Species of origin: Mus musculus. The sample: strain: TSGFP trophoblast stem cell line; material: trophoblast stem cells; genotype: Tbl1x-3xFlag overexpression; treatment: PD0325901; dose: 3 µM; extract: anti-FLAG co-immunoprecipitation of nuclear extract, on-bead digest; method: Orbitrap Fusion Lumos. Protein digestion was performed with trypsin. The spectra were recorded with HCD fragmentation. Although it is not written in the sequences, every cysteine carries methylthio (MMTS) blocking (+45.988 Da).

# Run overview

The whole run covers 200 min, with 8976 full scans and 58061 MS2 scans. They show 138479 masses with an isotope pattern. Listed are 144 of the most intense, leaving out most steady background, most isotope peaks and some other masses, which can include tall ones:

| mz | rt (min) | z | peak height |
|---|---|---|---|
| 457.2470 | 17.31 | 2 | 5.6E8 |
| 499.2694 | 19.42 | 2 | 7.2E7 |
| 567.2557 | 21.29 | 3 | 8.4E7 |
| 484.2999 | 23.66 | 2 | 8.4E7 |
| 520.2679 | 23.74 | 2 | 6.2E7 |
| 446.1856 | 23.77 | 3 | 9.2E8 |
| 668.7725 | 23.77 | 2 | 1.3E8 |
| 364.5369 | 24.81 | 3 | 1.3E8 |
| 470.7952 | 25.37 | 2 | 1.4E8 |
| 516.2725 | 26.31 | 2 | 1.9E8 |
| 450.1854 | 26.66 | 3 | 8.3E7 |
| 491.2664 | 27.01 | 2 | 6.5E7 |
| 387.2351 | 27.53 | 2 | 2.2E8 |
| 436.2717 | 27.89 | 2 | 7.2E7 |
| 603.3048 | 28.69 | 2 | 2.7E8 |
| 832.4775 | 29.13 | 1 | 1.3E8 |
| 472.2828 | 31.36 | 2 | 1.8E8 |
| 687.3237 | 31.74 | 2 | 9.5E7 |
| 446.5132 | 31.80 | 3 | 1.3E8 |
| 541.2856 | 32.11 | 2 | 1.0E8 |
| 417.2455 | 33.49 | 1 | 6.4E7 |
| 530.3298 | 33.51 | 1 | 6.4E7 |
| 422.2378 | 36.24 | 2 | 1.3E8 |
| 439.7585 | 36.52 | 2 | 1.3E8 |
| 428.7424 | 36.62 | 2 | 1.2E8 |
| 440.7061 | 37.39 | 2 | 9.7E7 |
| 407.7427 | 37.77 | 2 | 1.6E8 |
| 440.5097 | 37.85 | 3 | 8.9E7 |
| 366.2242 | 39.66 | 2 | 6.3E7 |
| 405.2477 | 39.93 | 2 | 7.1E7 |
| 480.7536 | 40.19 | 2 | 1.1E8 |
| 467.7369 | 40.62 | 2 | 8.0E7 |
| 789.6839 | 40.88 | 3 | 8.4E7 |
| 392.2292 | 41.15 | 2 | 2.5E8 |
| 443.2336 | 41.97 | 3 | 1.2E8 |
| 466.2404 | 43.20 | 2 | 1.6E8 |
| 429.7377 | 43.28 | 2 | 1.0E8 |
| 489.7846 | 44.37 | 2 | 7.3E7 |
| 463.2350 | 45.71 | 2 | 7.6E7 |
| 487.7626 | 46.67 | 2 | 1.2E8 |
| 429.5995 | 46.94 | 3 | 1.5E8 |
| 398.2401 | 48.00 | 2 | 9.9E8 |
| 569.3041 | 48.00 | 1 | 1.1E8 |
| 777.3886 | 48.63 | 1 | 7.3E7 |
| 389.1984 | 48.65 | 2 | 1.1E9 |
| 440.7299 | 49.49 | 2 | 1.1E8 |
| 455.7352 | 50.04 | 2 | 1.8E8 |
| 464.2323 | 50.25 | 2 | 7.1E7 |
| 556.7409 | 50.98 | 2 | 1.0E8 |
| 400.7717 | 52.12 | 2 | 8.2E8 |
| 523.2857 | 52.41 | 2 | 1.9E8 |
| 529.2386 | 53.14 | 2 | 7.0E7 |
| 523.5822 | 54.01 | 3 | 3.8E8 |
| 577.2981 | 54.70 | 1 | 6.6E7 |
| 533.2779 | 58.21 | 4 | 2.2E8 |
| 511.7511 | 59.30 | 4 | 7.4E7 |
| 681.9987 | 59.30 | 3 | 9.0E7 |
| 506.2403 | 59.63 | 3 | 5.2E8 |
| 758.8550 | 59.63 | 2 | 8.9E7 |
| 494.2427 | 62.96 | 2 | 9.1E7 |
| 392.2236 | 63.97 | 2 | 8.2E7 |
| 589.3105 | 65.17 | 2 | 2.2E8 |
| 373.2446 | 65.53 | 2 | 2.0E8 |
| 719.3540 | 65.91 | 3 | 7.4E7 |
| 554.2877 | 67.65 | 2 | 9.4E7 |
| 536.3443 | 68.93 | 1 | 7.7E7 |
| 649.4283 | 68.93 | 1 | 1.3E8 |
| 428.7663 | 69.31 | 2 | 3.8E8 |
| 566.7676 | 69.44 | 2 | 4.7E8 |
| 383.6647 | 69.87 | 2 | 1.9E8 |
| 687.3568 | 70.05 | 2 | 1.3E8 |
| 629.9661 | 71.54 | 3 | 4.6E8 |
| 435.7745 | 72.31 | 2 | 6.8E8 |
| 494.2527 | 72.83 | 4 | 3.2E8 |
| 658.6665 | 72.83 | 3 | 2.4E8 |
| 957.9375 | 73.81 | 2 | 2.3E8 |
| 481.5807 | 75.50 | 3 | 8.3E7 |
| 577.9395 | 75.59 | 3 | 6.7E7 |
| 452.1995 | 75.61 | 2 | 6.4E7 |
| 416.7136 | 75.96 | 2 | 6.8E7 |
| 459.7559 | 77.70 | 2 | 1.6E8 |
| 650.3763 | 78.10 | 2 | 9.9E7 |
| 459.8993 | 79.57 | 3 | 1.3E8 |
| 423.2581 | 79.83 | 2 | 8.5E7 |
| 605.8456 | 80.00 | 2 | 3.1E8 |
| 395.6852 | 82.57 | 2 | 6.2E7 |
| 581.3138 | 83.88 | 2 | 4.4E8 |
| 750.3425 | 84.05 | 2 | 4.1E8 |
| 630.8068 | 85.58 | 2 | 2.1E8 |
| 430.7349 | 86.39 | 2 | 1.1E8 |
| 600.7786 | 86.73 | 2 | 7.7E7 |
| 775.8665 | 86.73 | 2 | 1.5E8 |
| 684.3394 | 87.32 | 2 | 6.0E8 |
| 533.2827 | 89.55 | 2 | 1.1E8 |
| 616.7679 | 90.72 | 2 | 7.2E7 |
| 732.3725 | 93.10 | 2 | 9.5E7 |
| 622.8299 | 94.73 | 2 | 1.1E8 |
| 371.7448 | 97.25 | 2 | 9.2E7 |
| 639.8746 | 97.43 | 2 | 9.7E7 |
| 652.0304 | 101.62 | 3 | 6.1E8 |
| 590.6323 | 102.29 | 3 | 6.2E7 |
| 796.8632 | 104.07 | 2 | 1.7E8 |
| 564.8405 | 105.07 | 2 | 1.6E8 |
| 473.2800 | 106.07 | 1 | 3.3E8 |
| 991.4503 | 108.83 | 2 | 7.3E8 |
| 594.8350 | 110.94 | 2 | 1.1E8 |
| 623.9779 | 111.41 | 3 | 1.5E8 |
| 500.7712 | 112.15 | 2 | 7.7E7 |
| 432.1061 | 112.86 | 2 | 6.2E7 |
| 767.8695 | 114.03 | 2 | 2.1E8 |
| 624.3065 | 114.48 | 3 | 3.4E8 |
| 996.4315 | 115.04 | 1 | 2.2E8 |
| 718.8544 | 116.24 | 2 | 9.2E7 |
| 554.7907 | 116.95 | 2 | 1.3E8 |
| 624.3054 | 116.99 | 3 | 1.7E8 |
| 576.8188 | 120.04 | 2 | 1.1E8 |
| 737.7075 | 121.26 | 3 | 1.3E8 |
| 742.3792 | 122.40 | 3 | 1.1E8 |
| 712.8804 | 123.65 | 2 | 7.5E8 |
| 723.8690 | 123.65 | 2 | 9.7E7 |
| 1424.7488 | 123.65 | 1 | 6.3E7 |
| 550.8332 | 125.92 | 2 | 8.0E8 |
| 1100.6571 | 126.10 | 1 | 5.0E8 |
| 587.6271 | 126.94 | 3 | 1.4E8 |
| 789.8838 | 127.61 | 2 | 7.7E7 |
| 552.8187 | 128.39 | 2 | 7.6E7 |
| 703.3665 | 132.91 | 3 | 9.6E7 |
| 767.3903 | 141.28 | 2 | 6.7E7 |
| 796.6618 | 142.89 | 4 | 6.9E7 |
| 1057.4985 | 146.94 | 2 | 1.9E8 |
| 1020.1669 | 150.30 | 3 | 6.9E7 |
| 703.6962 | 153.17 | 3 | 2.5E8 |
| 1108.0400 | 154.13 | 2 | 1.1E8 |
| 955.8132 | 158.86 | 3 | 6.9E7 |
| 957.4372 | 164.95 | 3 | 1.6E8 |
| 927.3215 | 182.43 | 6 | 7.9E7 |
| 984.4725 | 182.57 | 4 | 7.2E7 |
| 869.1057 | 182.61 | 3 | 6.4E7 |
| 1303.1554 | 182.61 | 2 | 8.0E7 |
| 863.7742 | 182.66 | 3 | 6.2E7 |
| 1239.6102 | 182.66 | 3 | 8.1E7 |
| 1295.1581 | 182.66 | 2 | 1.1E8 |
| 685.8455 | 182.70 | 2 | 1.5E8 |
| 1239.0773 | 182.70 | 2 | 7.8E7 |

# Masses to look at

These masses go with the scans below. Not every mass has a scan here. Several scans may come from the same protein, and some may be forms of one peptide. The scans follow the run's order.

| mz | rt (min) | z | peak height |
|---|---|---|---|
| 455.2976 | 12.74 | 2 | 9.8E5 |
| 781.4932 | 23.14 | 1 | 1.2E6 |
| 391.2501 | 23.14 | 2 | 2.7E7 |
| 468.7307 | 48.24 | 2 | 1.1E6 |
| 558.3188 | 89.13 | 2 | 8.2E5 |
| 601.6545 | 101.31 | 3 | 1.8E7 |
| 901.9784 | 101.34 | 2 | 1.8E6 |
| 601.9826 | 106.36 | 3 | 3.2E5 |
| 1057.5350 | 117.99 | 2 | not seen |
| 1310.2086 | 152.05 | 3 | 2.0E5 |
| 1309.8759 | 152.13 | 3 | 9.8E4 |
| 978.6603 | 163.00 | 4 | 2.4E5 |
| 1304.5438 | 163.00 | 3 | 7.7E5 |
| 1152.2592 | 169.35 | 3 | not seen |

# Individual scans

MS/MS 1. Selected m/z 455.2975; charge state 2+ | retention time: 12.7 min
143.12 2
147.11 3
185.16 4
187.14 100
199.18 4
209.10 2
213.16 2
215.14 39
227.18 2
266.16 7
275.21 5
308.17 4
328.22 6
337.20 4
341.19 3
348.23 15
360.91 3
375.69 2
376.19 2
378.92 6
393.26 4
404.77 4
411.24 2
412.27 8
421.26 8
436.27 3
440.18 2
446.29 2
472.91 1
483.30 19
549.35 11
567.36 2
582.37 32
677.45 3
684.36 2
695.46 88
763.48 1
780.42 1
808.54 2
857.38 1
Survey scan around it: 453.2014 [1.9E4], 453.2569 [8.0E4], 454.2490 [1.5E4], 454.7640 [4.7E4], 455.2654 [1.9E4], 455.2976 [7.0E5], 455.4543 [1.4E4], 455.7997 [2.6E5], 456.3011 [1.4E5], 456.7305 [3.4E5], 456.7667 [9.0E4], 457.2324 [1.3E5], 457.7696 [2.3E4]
Call: TIIVAHKK
Chance of being right: 0.99
Also possible: none close
Marked peaks:
* 187.14 = a2+
* 695.46 = y6+
* 215.14 = b2+
* 582.37 = y5+
* 483.30 = y4+
* 348.23 = y6++
* 421.26 = IVAH internal
* 412.27 = y3+
* 266.16 = HK internal
* 328.22 = b3+
* 275.21 = y2+
* 185.16 = IV-CO internal
* 199.18 = II-CO internal
* 404.77 = y7++
* 337.20 = AHK internal
* 308.17 = VAH internal
* 436.27 = VAHK internal
* 147.11 = y1+
* 209.10 = AH internal
* 213.16 = IV internal
* 227.18 = II internal
* 808.54 = y7+
* 446.29 = parent-H2O++
* 763.48 = b7+

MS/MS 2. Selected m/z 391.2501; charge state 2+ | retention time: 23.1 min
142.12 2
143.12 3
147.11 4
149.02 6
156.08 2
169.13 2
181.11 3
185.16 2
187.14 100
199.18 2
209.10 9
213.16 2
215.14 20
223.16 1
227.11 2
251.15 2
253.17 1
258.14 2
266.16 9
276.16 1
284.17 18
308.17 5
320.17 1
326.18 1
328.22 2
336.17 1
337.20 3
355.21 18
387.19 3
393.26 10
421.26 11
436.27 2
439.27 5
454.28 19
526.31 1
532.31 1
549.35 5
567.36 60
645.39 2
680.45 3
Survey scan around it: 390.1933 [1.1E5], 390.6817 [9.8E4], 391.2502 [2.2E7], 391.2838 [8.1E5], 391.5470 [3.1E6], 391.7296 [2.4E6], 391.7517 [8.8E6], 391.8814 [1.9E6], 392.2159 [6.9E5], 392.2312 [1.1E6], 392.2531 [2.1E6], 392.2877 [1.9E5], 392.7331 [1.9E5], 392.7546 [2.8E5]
Against scan 1, the neutral mass is about 128.09 Da lighter. Recurring here: that scan's b2+, b3+ and y1+. Shifted by that mass: that scan's y3+ to 284.17 (y2+ here), y4+ to 355.21 (y3+ here), y5+ to 454.28 (y4+ here), y6+ to 567.36 (y5+ here), y7+ to 680.45 (y6+ here).
Call: TIIVAHK
Chance of being right: 0.99
Also possible: none close
Marked peaks:
* 187.14 = a2+
* 567.36 = y5+
* 215.14 = b2+
* 454.28 = y4+
* 355.21 = y3+
* 284.17 = y2+
* 421.26 = IVAH internal
* 266.16 = y2-H2O+
* 209.10 = AH internal
* 308.17 = VAH internal
* 147.11 = y1+
* 181.11 = AH-CO internal
* 337.20 = y3-H2O+
* 680.45 = y6+
* 436.27 = y4-H2O+
* 185.16 = IV-CO internal
* 213.16 = IV internal
* 328.22 = b3+

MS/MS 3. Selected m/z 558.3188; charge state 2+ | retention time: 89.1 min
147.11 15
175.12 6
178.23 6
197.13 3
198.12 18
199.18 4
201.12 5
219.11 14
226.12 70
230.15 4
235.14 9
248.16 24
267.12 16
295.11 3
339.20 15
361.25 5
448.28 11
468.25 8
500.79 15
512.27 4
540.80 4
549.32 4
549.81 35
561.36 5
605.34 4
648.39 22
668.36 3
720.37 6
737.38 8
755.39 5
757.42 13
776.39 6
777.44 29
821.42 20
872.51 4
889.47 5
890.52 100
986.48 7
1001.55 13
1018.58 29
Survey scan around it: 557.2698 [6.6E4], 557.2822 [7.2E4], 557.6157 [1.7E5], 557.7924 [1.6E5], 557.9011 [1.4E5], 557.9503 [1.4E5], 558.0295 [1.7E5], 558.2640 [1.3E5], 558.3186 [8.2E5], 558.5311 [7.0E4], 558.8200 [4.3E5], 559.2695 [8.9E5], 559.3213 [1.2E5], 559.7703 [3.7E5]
Call: PQLESLSITK
Chance of being right: 0.99
Also possible: none close
Marked peaks:
* 890.52 = y8+
* 226.12 = b2+
* 549.81 = parent-NH3++
* 777.44 = y7+
* 1018.58 = y9+
* 248.16 = y2+
* 648.39 = y6+
* 198.12 = a2+
* 339.20 = b3+
* 500.79 = y9-H2O++
* 147.11 = y1+
* 1001.55 = y9-NH3+
* 448.28 = y4+
* 737.38 = b7-H2O+
* 468.25 = b4+
* 755.39 = b7+
* 361.25 = y3+
* 561.36 = y5+
* 201.12 = SL internal
* 230.15 = y2-H2O+
* 549.32 = parent-H2O++
* 872.51 = y8-H2O+
* 668.36 = b6+

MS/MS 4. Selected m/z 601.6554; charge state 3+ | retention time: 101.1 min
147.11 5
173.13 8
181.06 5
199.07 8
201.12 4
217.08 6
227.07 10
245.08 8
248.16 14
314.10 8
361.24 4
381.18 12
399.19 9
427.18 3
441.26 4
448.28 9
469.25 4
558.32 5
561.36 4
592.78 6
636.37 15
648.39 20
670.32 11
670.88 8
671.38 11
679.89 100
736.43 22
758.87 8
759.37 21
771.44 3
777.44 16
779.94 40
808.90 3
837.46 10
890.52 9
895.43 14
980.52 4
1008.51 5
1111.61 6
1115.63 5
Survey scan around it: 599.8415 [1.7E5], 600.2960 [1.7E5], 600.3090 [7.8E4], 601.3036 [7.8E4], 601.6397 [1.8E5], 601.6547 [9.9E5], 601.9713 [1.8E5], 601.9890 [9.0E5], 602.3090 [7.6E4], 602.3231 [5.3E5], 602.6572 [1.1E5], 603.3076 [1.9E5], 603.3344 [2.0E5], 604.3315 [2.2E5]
Relative to scan 3, this peptide measures about 687.32 Da heavier. Recurring here: that scan's y1+, y2+, y3+, y4+, y5+, y6+, y7+ and y8+.
Call: EDSLSRPQLESLSITK
Chance of being right: 0.99
Also possible: none close
Marked peaks:
* 679.89 = y12++
* 779.94 = y14++
* 736.43 = y13++
* 648.39 = y6+
* 777.44 = y7+
* 636.37 = y11++
* 248.16 = y2+
* 895.43 = b8-H2O+
* 670.32 = b6-H2O+
* 671.38 = y12-NH3++
* 837.46 = y15++
* 227.07 = b2-H2O+
* 890.52 = y8+
* 448.28 = y4+
* 173.13 = SL-CO internal
* 245.08 = b2+
* 670.88 = y12-H2O++
* 314.10 = b3-H2O+
* 217.08 = a2+
* 1008.51 = b9-H2O+
* 147.11 = y1+
* 1115.63 = y10+
* 558.32 = y10++
* 561.36 = y5+
* 469.25 = SRPQ internal
* 201.12 = SL internal
* 361.24 = y3+
* 771.44 = y14-NH3++
* 427.18 = b4-H2O+

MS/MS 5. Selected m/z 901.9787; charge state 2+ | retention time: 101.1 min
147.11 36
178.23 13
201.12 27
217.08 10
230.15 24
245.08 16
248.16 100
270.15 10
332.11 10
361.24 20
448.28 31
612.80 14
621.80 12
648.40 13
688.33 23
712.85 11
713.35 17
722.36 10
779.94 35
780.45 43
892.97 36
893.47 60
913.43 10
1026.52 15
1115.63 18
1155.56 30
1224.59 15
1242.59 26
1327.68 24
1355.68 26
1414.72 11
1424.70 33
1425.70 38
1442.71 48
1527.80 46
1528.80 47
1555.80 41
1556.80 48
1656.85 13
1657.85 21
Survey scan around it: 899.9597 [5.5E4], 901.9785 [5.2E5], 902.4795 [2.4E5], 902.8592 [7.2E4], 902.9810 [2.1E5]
Same neutral mass as scan 4, at another charge and at about the same time. The peaks in common include scan 4's b2+, y1+, y2+, y3+, y4+, y6+, y10+ and y14++.
Call: EDSLSRPQLESLSITK
Chance of being right: 0.99
Also possible: none close
Marked peaks:
* 248.16 = y2+
* 893.47 = parent-H2O++ isotope
* 1442.71 = b13+
* 1556.80 = b14+ isotope
* 1528.80 = a14+ isotope
* 1527.80 = a14+
* 780.45 = y14++ isotope
* 1555.80 = b14+
* 1425.70 = b13-H2O+ isotope
* 147.11 = y1+
* 892.97 = parent-H2O++
* 779.94 = y14++
* 1424.70 = b13-H2O+
* 448.28 = y4+
* 1155.56 = b10+
* 201.12 = SL internal
* 1355.68 = b12+
* 1242.59 = b11+
* 230.15 = y2-H2O+
* 1327.68 = a12+
* 688.33 = b6+
* 1657.85 = b15+ isotope
* 361.24 = y3+
* 1115.63 = y10+
* 713.35 = b13-H2O++ isotope
* 245.08 = b2+
* 1026.52 = b9+
* 1224.59 = b11-H2O+
* 612.80 = b11-H2O++
* 1656.85 = b15+
* 648.40 = y6+
* 621.80 = b11++
* 712.85 = b13-H2O++
* 1414.72 = a13+
* 217.08 = a2+
* 332.11 = b3+
* 913.43 = b8+

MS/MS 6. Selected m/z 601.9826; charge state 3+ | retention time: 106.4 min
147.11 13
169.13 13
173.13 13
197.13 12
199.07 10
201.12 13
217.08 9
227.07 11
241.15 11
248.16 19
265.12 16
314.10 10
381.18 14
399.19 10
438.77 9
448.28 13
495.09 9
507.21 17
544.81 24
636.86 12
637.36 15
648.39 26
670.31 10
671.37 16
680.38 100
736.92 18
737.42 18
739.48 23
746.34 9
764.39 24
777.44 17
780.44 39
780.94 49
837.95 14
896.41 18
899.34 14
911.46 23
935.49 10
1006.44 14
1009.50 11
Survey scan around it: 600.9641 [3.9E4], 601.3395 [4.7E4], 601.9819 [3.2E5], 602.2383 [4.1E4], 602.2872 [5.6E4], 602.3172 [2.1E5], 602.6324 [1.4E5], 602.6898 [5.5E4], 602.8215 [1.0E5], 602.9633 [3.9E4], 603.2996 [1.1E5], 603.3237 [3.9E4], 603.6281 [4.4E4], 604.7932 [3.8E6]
Against scan 4, this peptide measures about 0.98 Da heavier. Shared peaks include scan 4's y1+, y2+, y4+, y6+ and y7+. Shifted by that mass, divided by the ion's charge: scan 4's y11++ to 636.86, y12++ to 680.38, y13++ to 736.92, y14++ to 780.44, y15++ to 837.95.
Call: EDSLSRPQ[+0.9840]LESLSITK
Chance of being right: 0.98
Also possible: none close
Marked peaks:
* 680.38 = y12++
* 780.94 = y14++ isotope
* 780.44 = y14++
* 648.39 = y6+
* 248.16 = y2+
* 896.41 = b8-H2O+
* 737.42 = y13++ isotope
* 736.92 = y13++
* 777.44 = y7+
* 671.37 = y12-H2O++
* 637.36 = y11++ isotope
* 837.95 = y15++
* 173.13 = SL-CO internal
* 448.28 = y4+
* 147.11 = y1+
* 201.12 = SL internal
* 636.86 = y11++
* 1009.50 = b9-H2O+
* 227.07 = b2-H2O+
* 314.10 = b3-H2O+
* 670.31 = b6-H2O+
* 217.08 = a2+

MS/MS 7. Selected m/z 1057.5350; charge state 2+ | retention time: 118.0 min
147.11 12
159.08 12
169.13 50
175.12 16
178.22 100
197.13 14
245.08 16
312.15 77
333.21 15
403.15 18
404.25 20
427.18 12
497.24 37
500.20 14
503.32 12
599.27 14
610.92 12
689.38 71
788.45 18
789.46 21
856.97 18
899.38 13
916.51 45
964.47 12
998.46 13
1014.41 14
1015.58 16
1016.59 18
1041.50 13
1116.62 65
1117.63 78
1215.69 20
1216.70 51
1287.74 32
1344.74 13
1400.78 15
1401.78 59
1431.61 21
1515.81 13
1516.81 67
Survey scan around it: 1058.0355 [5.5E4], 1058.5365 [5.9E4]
Call: ASEDPVDGGAVTVQVGEVASVK
Chance of being right: 0.99
Also possible: none close
Marked peaks:
* 1117.63 = y11+ isotope
* 312.15 = DPV internal
* 689.38 = y7+
* 1116.62 = y11+
* 916.51 = y9+
* 497.24 = PVDGGA internal
* 1215.69 = y12+
* 404.25 = y4+
* 1016.59 = y10+ isotope
* 403.15 = b4+
* 788.45 = y8+
* 1015.58 = y10+
* 333.21 = y3+
* 1400.78 = y15+
* 599.27 = b6+
* 500.20 = b5+
* 998.46 = b11+
* 899.38 = b10+
* 1515.81 = y16+
* 147.11 = y1+
* 427.18 = DPVD internal
* 503.32 = y5+
* 159.08 = b2+

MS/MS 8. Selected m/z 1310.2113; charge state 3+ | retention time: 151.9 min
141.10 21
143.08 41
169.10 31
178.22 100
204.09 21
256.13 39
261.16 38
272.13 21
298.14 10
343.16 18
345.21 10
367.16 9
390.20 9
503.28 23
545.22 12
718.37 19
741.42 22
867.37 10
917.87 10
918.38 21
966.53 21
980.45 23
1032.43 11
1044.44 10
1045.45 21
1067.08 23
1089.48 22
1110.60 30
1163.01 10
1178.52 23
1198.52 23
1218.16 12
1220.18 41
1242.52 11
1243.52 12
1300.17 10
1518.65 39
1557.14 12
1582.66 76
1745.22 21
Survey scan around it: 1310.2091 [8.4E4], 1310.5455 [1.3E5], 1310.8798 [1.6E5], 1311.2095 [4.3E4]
Call: AAEPASSSDTDDDDNLFLTQHDPQDM[+15.9949]DLCSQLENK with an M+1 precursor
Chance of being right: 0.80
Also possible: AAEPASSSDTDDDDN[+0.9840]LFLTQHDPQDM[+15.9949]DLCSQLENK (0.10)
Either deamidation, or the instrument picked a heavier isotope.
Marked peaks under the best match:
* 1582.66 = y13+
* 143.08 = b2+
* 256.13 = PAS internal
* 261.16 = y2+
* 503.28 = y4+
* 1178.52 = y10-CH4SO+
* 980.45 = y8+
* 272.13 = b3+
* 718.37 = y6+
* 343.16 = DNL internal
* 545.22 = PASSSD internal
* 1243.52 = y10+ isotope
* 1242.52 = y10+
* 298.14 = AEP internal
* 917.87 = y15++
* 867.37 = y7+
* 390.20 = y3+

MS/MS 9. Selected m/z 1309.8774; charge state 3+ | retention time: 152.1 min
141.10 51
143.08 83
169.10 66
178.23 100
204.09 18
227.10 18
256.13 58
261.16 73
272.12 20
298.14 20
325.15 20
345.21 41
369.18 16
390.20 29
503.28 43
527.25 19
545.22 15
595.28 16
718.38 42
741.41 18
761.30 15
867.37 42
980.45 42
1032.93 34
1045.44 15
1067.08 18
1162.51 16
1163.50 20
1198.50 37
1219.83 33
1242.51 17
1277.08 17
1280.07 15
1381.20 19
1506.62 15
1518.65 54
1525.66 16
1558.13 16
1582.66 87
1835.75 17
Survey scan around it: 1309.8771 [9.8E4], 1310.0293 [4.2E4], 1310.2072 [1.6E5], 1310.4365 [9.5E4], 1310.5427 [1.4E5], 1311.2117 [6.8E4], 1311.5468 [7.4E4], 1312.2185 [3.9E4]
Call: AAEPASSSDTDDDDNLFLTQHDPQDM[+15.9949]DLCSQLENK
Chance of being right: 0.90
Also possible: none close
Marked peaks:
* 1582.66 = y13+
* 143.08 = b2+
* 261.16 = y2+
* 169.10 = PA internal
* 256.13 = PAS internal
* 1518.65 = y13-CH4SO+
* 141.10 = PA-CO internal
* 503.28 = y4+
* 980.45 = y8+
* 867.37 = y7+
* 718.38 = y6+
* 390.20 = y3+
* 298.14 = AEP internal
* 272.12 = b3+
* 527.25 = b6+
* 227.10 = EP internal
* 1242.51 = y10+
* 1162.51 = y19++
* 369.18 = b4+
* 545.22 = PASSSD internal

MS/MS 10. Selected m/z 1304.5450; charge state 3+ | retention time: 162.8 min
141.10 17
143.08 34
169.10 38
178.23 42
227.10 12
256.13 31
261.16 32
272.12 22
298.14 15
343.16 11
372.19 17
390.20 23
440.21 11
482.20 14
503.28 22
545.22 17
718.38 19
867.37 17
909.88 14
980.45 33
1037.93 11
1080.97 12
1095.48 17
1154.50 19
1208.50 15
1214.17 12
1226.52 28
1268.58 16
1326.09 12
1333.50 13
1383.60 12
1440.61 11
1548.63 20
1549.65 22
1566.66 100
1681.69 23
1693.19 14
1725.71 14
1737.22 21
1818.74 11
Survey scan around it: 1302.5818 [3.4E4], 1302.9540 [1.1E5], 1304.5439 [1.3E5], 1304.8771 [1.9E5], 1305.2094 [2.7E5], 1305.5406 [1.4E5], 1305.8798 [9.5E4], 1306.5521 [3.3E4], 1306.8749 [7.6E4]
Against scan 9, the neutral mass is about 16.00 Da lighter. Recurring here: that scan's b2+, b3+, y2+, y3+, y4+, y6+, y7+ and y8+. Shifted by that mass, divided by the ion's charge: that scan's y10+ to 1226.52, y13+ to 1566.66, y19++ to 1154.50.
Call: AAEPASSSDTDDDDNLFLTQHDPQDMDLCSQLENK
Chance of being right: 0.99
Also possible: none close
Marked peaks:
* 1566.66 = y13+
* 169.10 = PA internal
* 143.08 = b2+
* 980.45 = y8+
* 261.16 = y2+
* 256.13 = PAS internal
* 1226.52 = y10+
* 390.20 = y3+
* 1681.69 = y14+
* 1549.65 = y13-NH3+
* 272.12 = b3+
* 503.28 = y4+
* 1154.50 = y19++
* 718.38 = y6+
* 141.10 = PA-CO internal
* 867.37 = y7+
* 1095.48 = y9+
* 545.22 = PASSSD internal
* 372.19 = y3-H2O+
* 298.14 = AEP internal
* 1208.50 = y10-H2O+
* 482.20 = TQHD internal
* 909.88 = y15++
* 1693.19 = y29++
* 1080.97 = y18++
* 1214.17 = y32+++
* 227.10 = EP internal
* 440.21 = b5+
* 1818.74 = y15+
* 1440.61 = y24++
* 343.16 = DNL internal

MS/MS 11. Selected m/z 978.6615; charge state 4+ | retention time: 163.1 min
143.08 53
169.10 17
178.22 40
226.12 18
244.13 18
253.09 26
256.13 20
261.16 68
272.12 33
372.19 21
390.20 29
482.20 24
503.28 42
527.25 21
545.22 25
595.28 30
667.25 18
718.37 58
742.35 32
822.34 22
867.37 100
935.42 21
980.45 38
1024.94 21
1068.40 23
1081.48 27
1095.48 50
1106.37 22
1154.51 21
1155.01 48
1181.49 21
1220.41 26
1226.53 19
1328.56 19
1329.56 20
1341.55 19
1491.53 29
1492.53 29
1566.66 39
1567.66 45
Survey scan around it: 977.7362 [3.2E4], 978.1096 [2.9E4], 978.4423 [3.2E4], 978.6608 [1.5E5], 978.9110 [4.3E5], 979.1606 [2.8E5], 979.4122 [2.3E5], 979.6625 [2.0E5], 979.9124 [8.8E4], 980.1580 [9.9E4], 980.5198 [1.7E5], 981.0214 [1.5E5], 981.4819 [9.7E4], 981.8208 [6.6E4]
The same neutral mass as scan 10, in a different charge state and at about the same time. The peaks in common include that scan's y4+, y6+, y7+, y8+, y9+, y10+, y13+ and y19++.
Call: AAEPASSSDTDDDDNLFLTQHDPQDMDLCSQLENK
Chance of being right: 0.90
Also possible: none close
Marked peaks:
* 867.37 = y7+
* 261.16 = y2+
* 718.37 = y6+
* 143.08 = b2+
* 1095.48 = y9+
* 1155.01 = y19++ isotope
* 1567.66 = y13+ isotope
* 503.28 = y4+
* 1566.66 = y13+
* 980.45 = y8+
* 272.12 = b3+
* 1492.53 = b15+ isotope
* 1491.53 = b15+
* 390.20 = y3+
* 253.09 = HD internal
* 545.22 = PASSSD internal
* 482.20 = TQHD internal
* 372.19 = y3-H2O+
* 527.25 = b6+
* 1154.51 = y19++
* 256.13 = PAS internal
* 1226.53 = y10+
* 1341.55 = y11+
* 244.13 = a3+
* 226.12 = PQ internal
* 169.10 = PA internal

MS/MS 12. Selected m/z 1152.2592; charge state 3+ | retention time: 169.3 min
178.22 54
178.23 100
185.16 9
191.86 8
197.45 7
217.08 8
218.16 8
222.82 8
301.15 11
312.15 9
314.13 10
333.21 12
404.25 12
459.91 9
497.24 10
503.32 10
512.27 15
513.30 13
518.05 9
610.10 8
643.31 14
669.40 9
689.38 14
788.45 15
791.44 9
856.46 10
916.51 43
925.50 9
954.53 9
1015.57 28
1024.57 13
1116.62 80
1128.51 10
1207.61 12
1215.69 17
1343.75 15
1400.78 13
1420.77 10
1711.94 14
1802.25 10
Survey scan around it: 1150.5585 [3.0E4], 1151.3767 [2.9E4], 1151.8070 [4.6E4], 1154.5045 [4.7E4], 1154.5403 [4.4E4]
Relative to scan 7, the neutral mass is about 1340.70 Da heavier. Shared peaks include that scan's y5+, y7+, y8+, y9+, y10+, y11+, y12+ and y15+.
Call: VLSGGVPTDVVMVSASEDPVDGGAVTVQVGEVASVK
Chance of being right: 0.90
Also possible: none close
Marked peaks:
* 1116.62 = y11+
* 916.51 = y9+
* 1015.57 = y10+
* 1215.69 = y12+
* 1343.75 = y14+
* 788.45 = y8+
* 512.27 = PTDVV internal
* 643.31 = PTDVVM internal
* 689.38 = y7+
* 1711.94 = y18+
* 1024.57 = b11+
* 513.30 = b6+
* 1400.78 = y15+
* 333.21 = y3+
* 404.25 = y4+
* 301.15 = SGGV internal
* 503.32 = y5+
* 497.24 = PVDGGA internal
* 856.46 = y18++
* 314.13 = PTD internal
* 185.16 = a2+
* 925.50 = b10+
* 312.15 = DPV internal
* 217.08 = TD internal

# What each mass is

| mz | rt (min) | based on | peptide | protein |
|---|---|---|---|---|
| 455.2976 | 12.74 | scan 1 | TIIVAHKK | Setx |
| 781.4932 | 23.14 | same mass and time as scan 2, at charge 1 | TIIVAHK | Setx |
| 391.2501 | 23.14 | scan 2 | TIIVAHK | Setx |
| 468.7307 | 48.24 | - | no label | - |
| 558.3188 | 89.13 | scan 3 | PQLESLSITK | Setx |
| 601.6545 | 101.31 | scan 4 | EDSLSRPQLESLSITK | Setx |
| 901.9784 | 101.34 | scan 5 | EDSLSRPQLESLSITK | Setx |
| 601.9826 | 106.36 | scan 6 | EDSLSRPQ[+0.9840]LESLSITK | Setx |
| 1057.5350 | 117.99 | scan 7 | ASEDPVDGGAVTVQVGEVASVK | Setx |
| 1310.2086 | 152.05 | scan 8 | AAEPASSSDTDDDDNLFLTQHDPQDM[+15.9949]DLCSQLENK with an M+1 precursor (uncertain) | Setx |
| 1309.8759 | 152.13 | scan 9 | AAEPASSSDTDDDDNLFLTQHDPQDM[+15.9949]DLCSQLENK | Setx |
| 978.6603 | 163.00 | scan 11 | AAEPASSSDTDDDDNLFLTQHDPQDMDLCSQLENK | Setx |
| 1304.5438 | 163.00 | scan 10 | AAEPASSSDTDDDDNLFLTQHDPQDMDLCSQLENK | Setx |
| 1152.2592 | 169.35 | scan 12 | VLSGGVPTDVVMVSASEDPVDGGAVTVQVGEVASVK | Setx |

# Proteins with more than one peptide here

- Scans 1, 2, 3, 4, 5, 6, 7, 8, 9, 10, 11 and 12: 7 peptides of Probable helicase senataxin (Setx, A2AKX3). These scans cover residues 1429-1507 and 1513-1528 of its 2646 residues.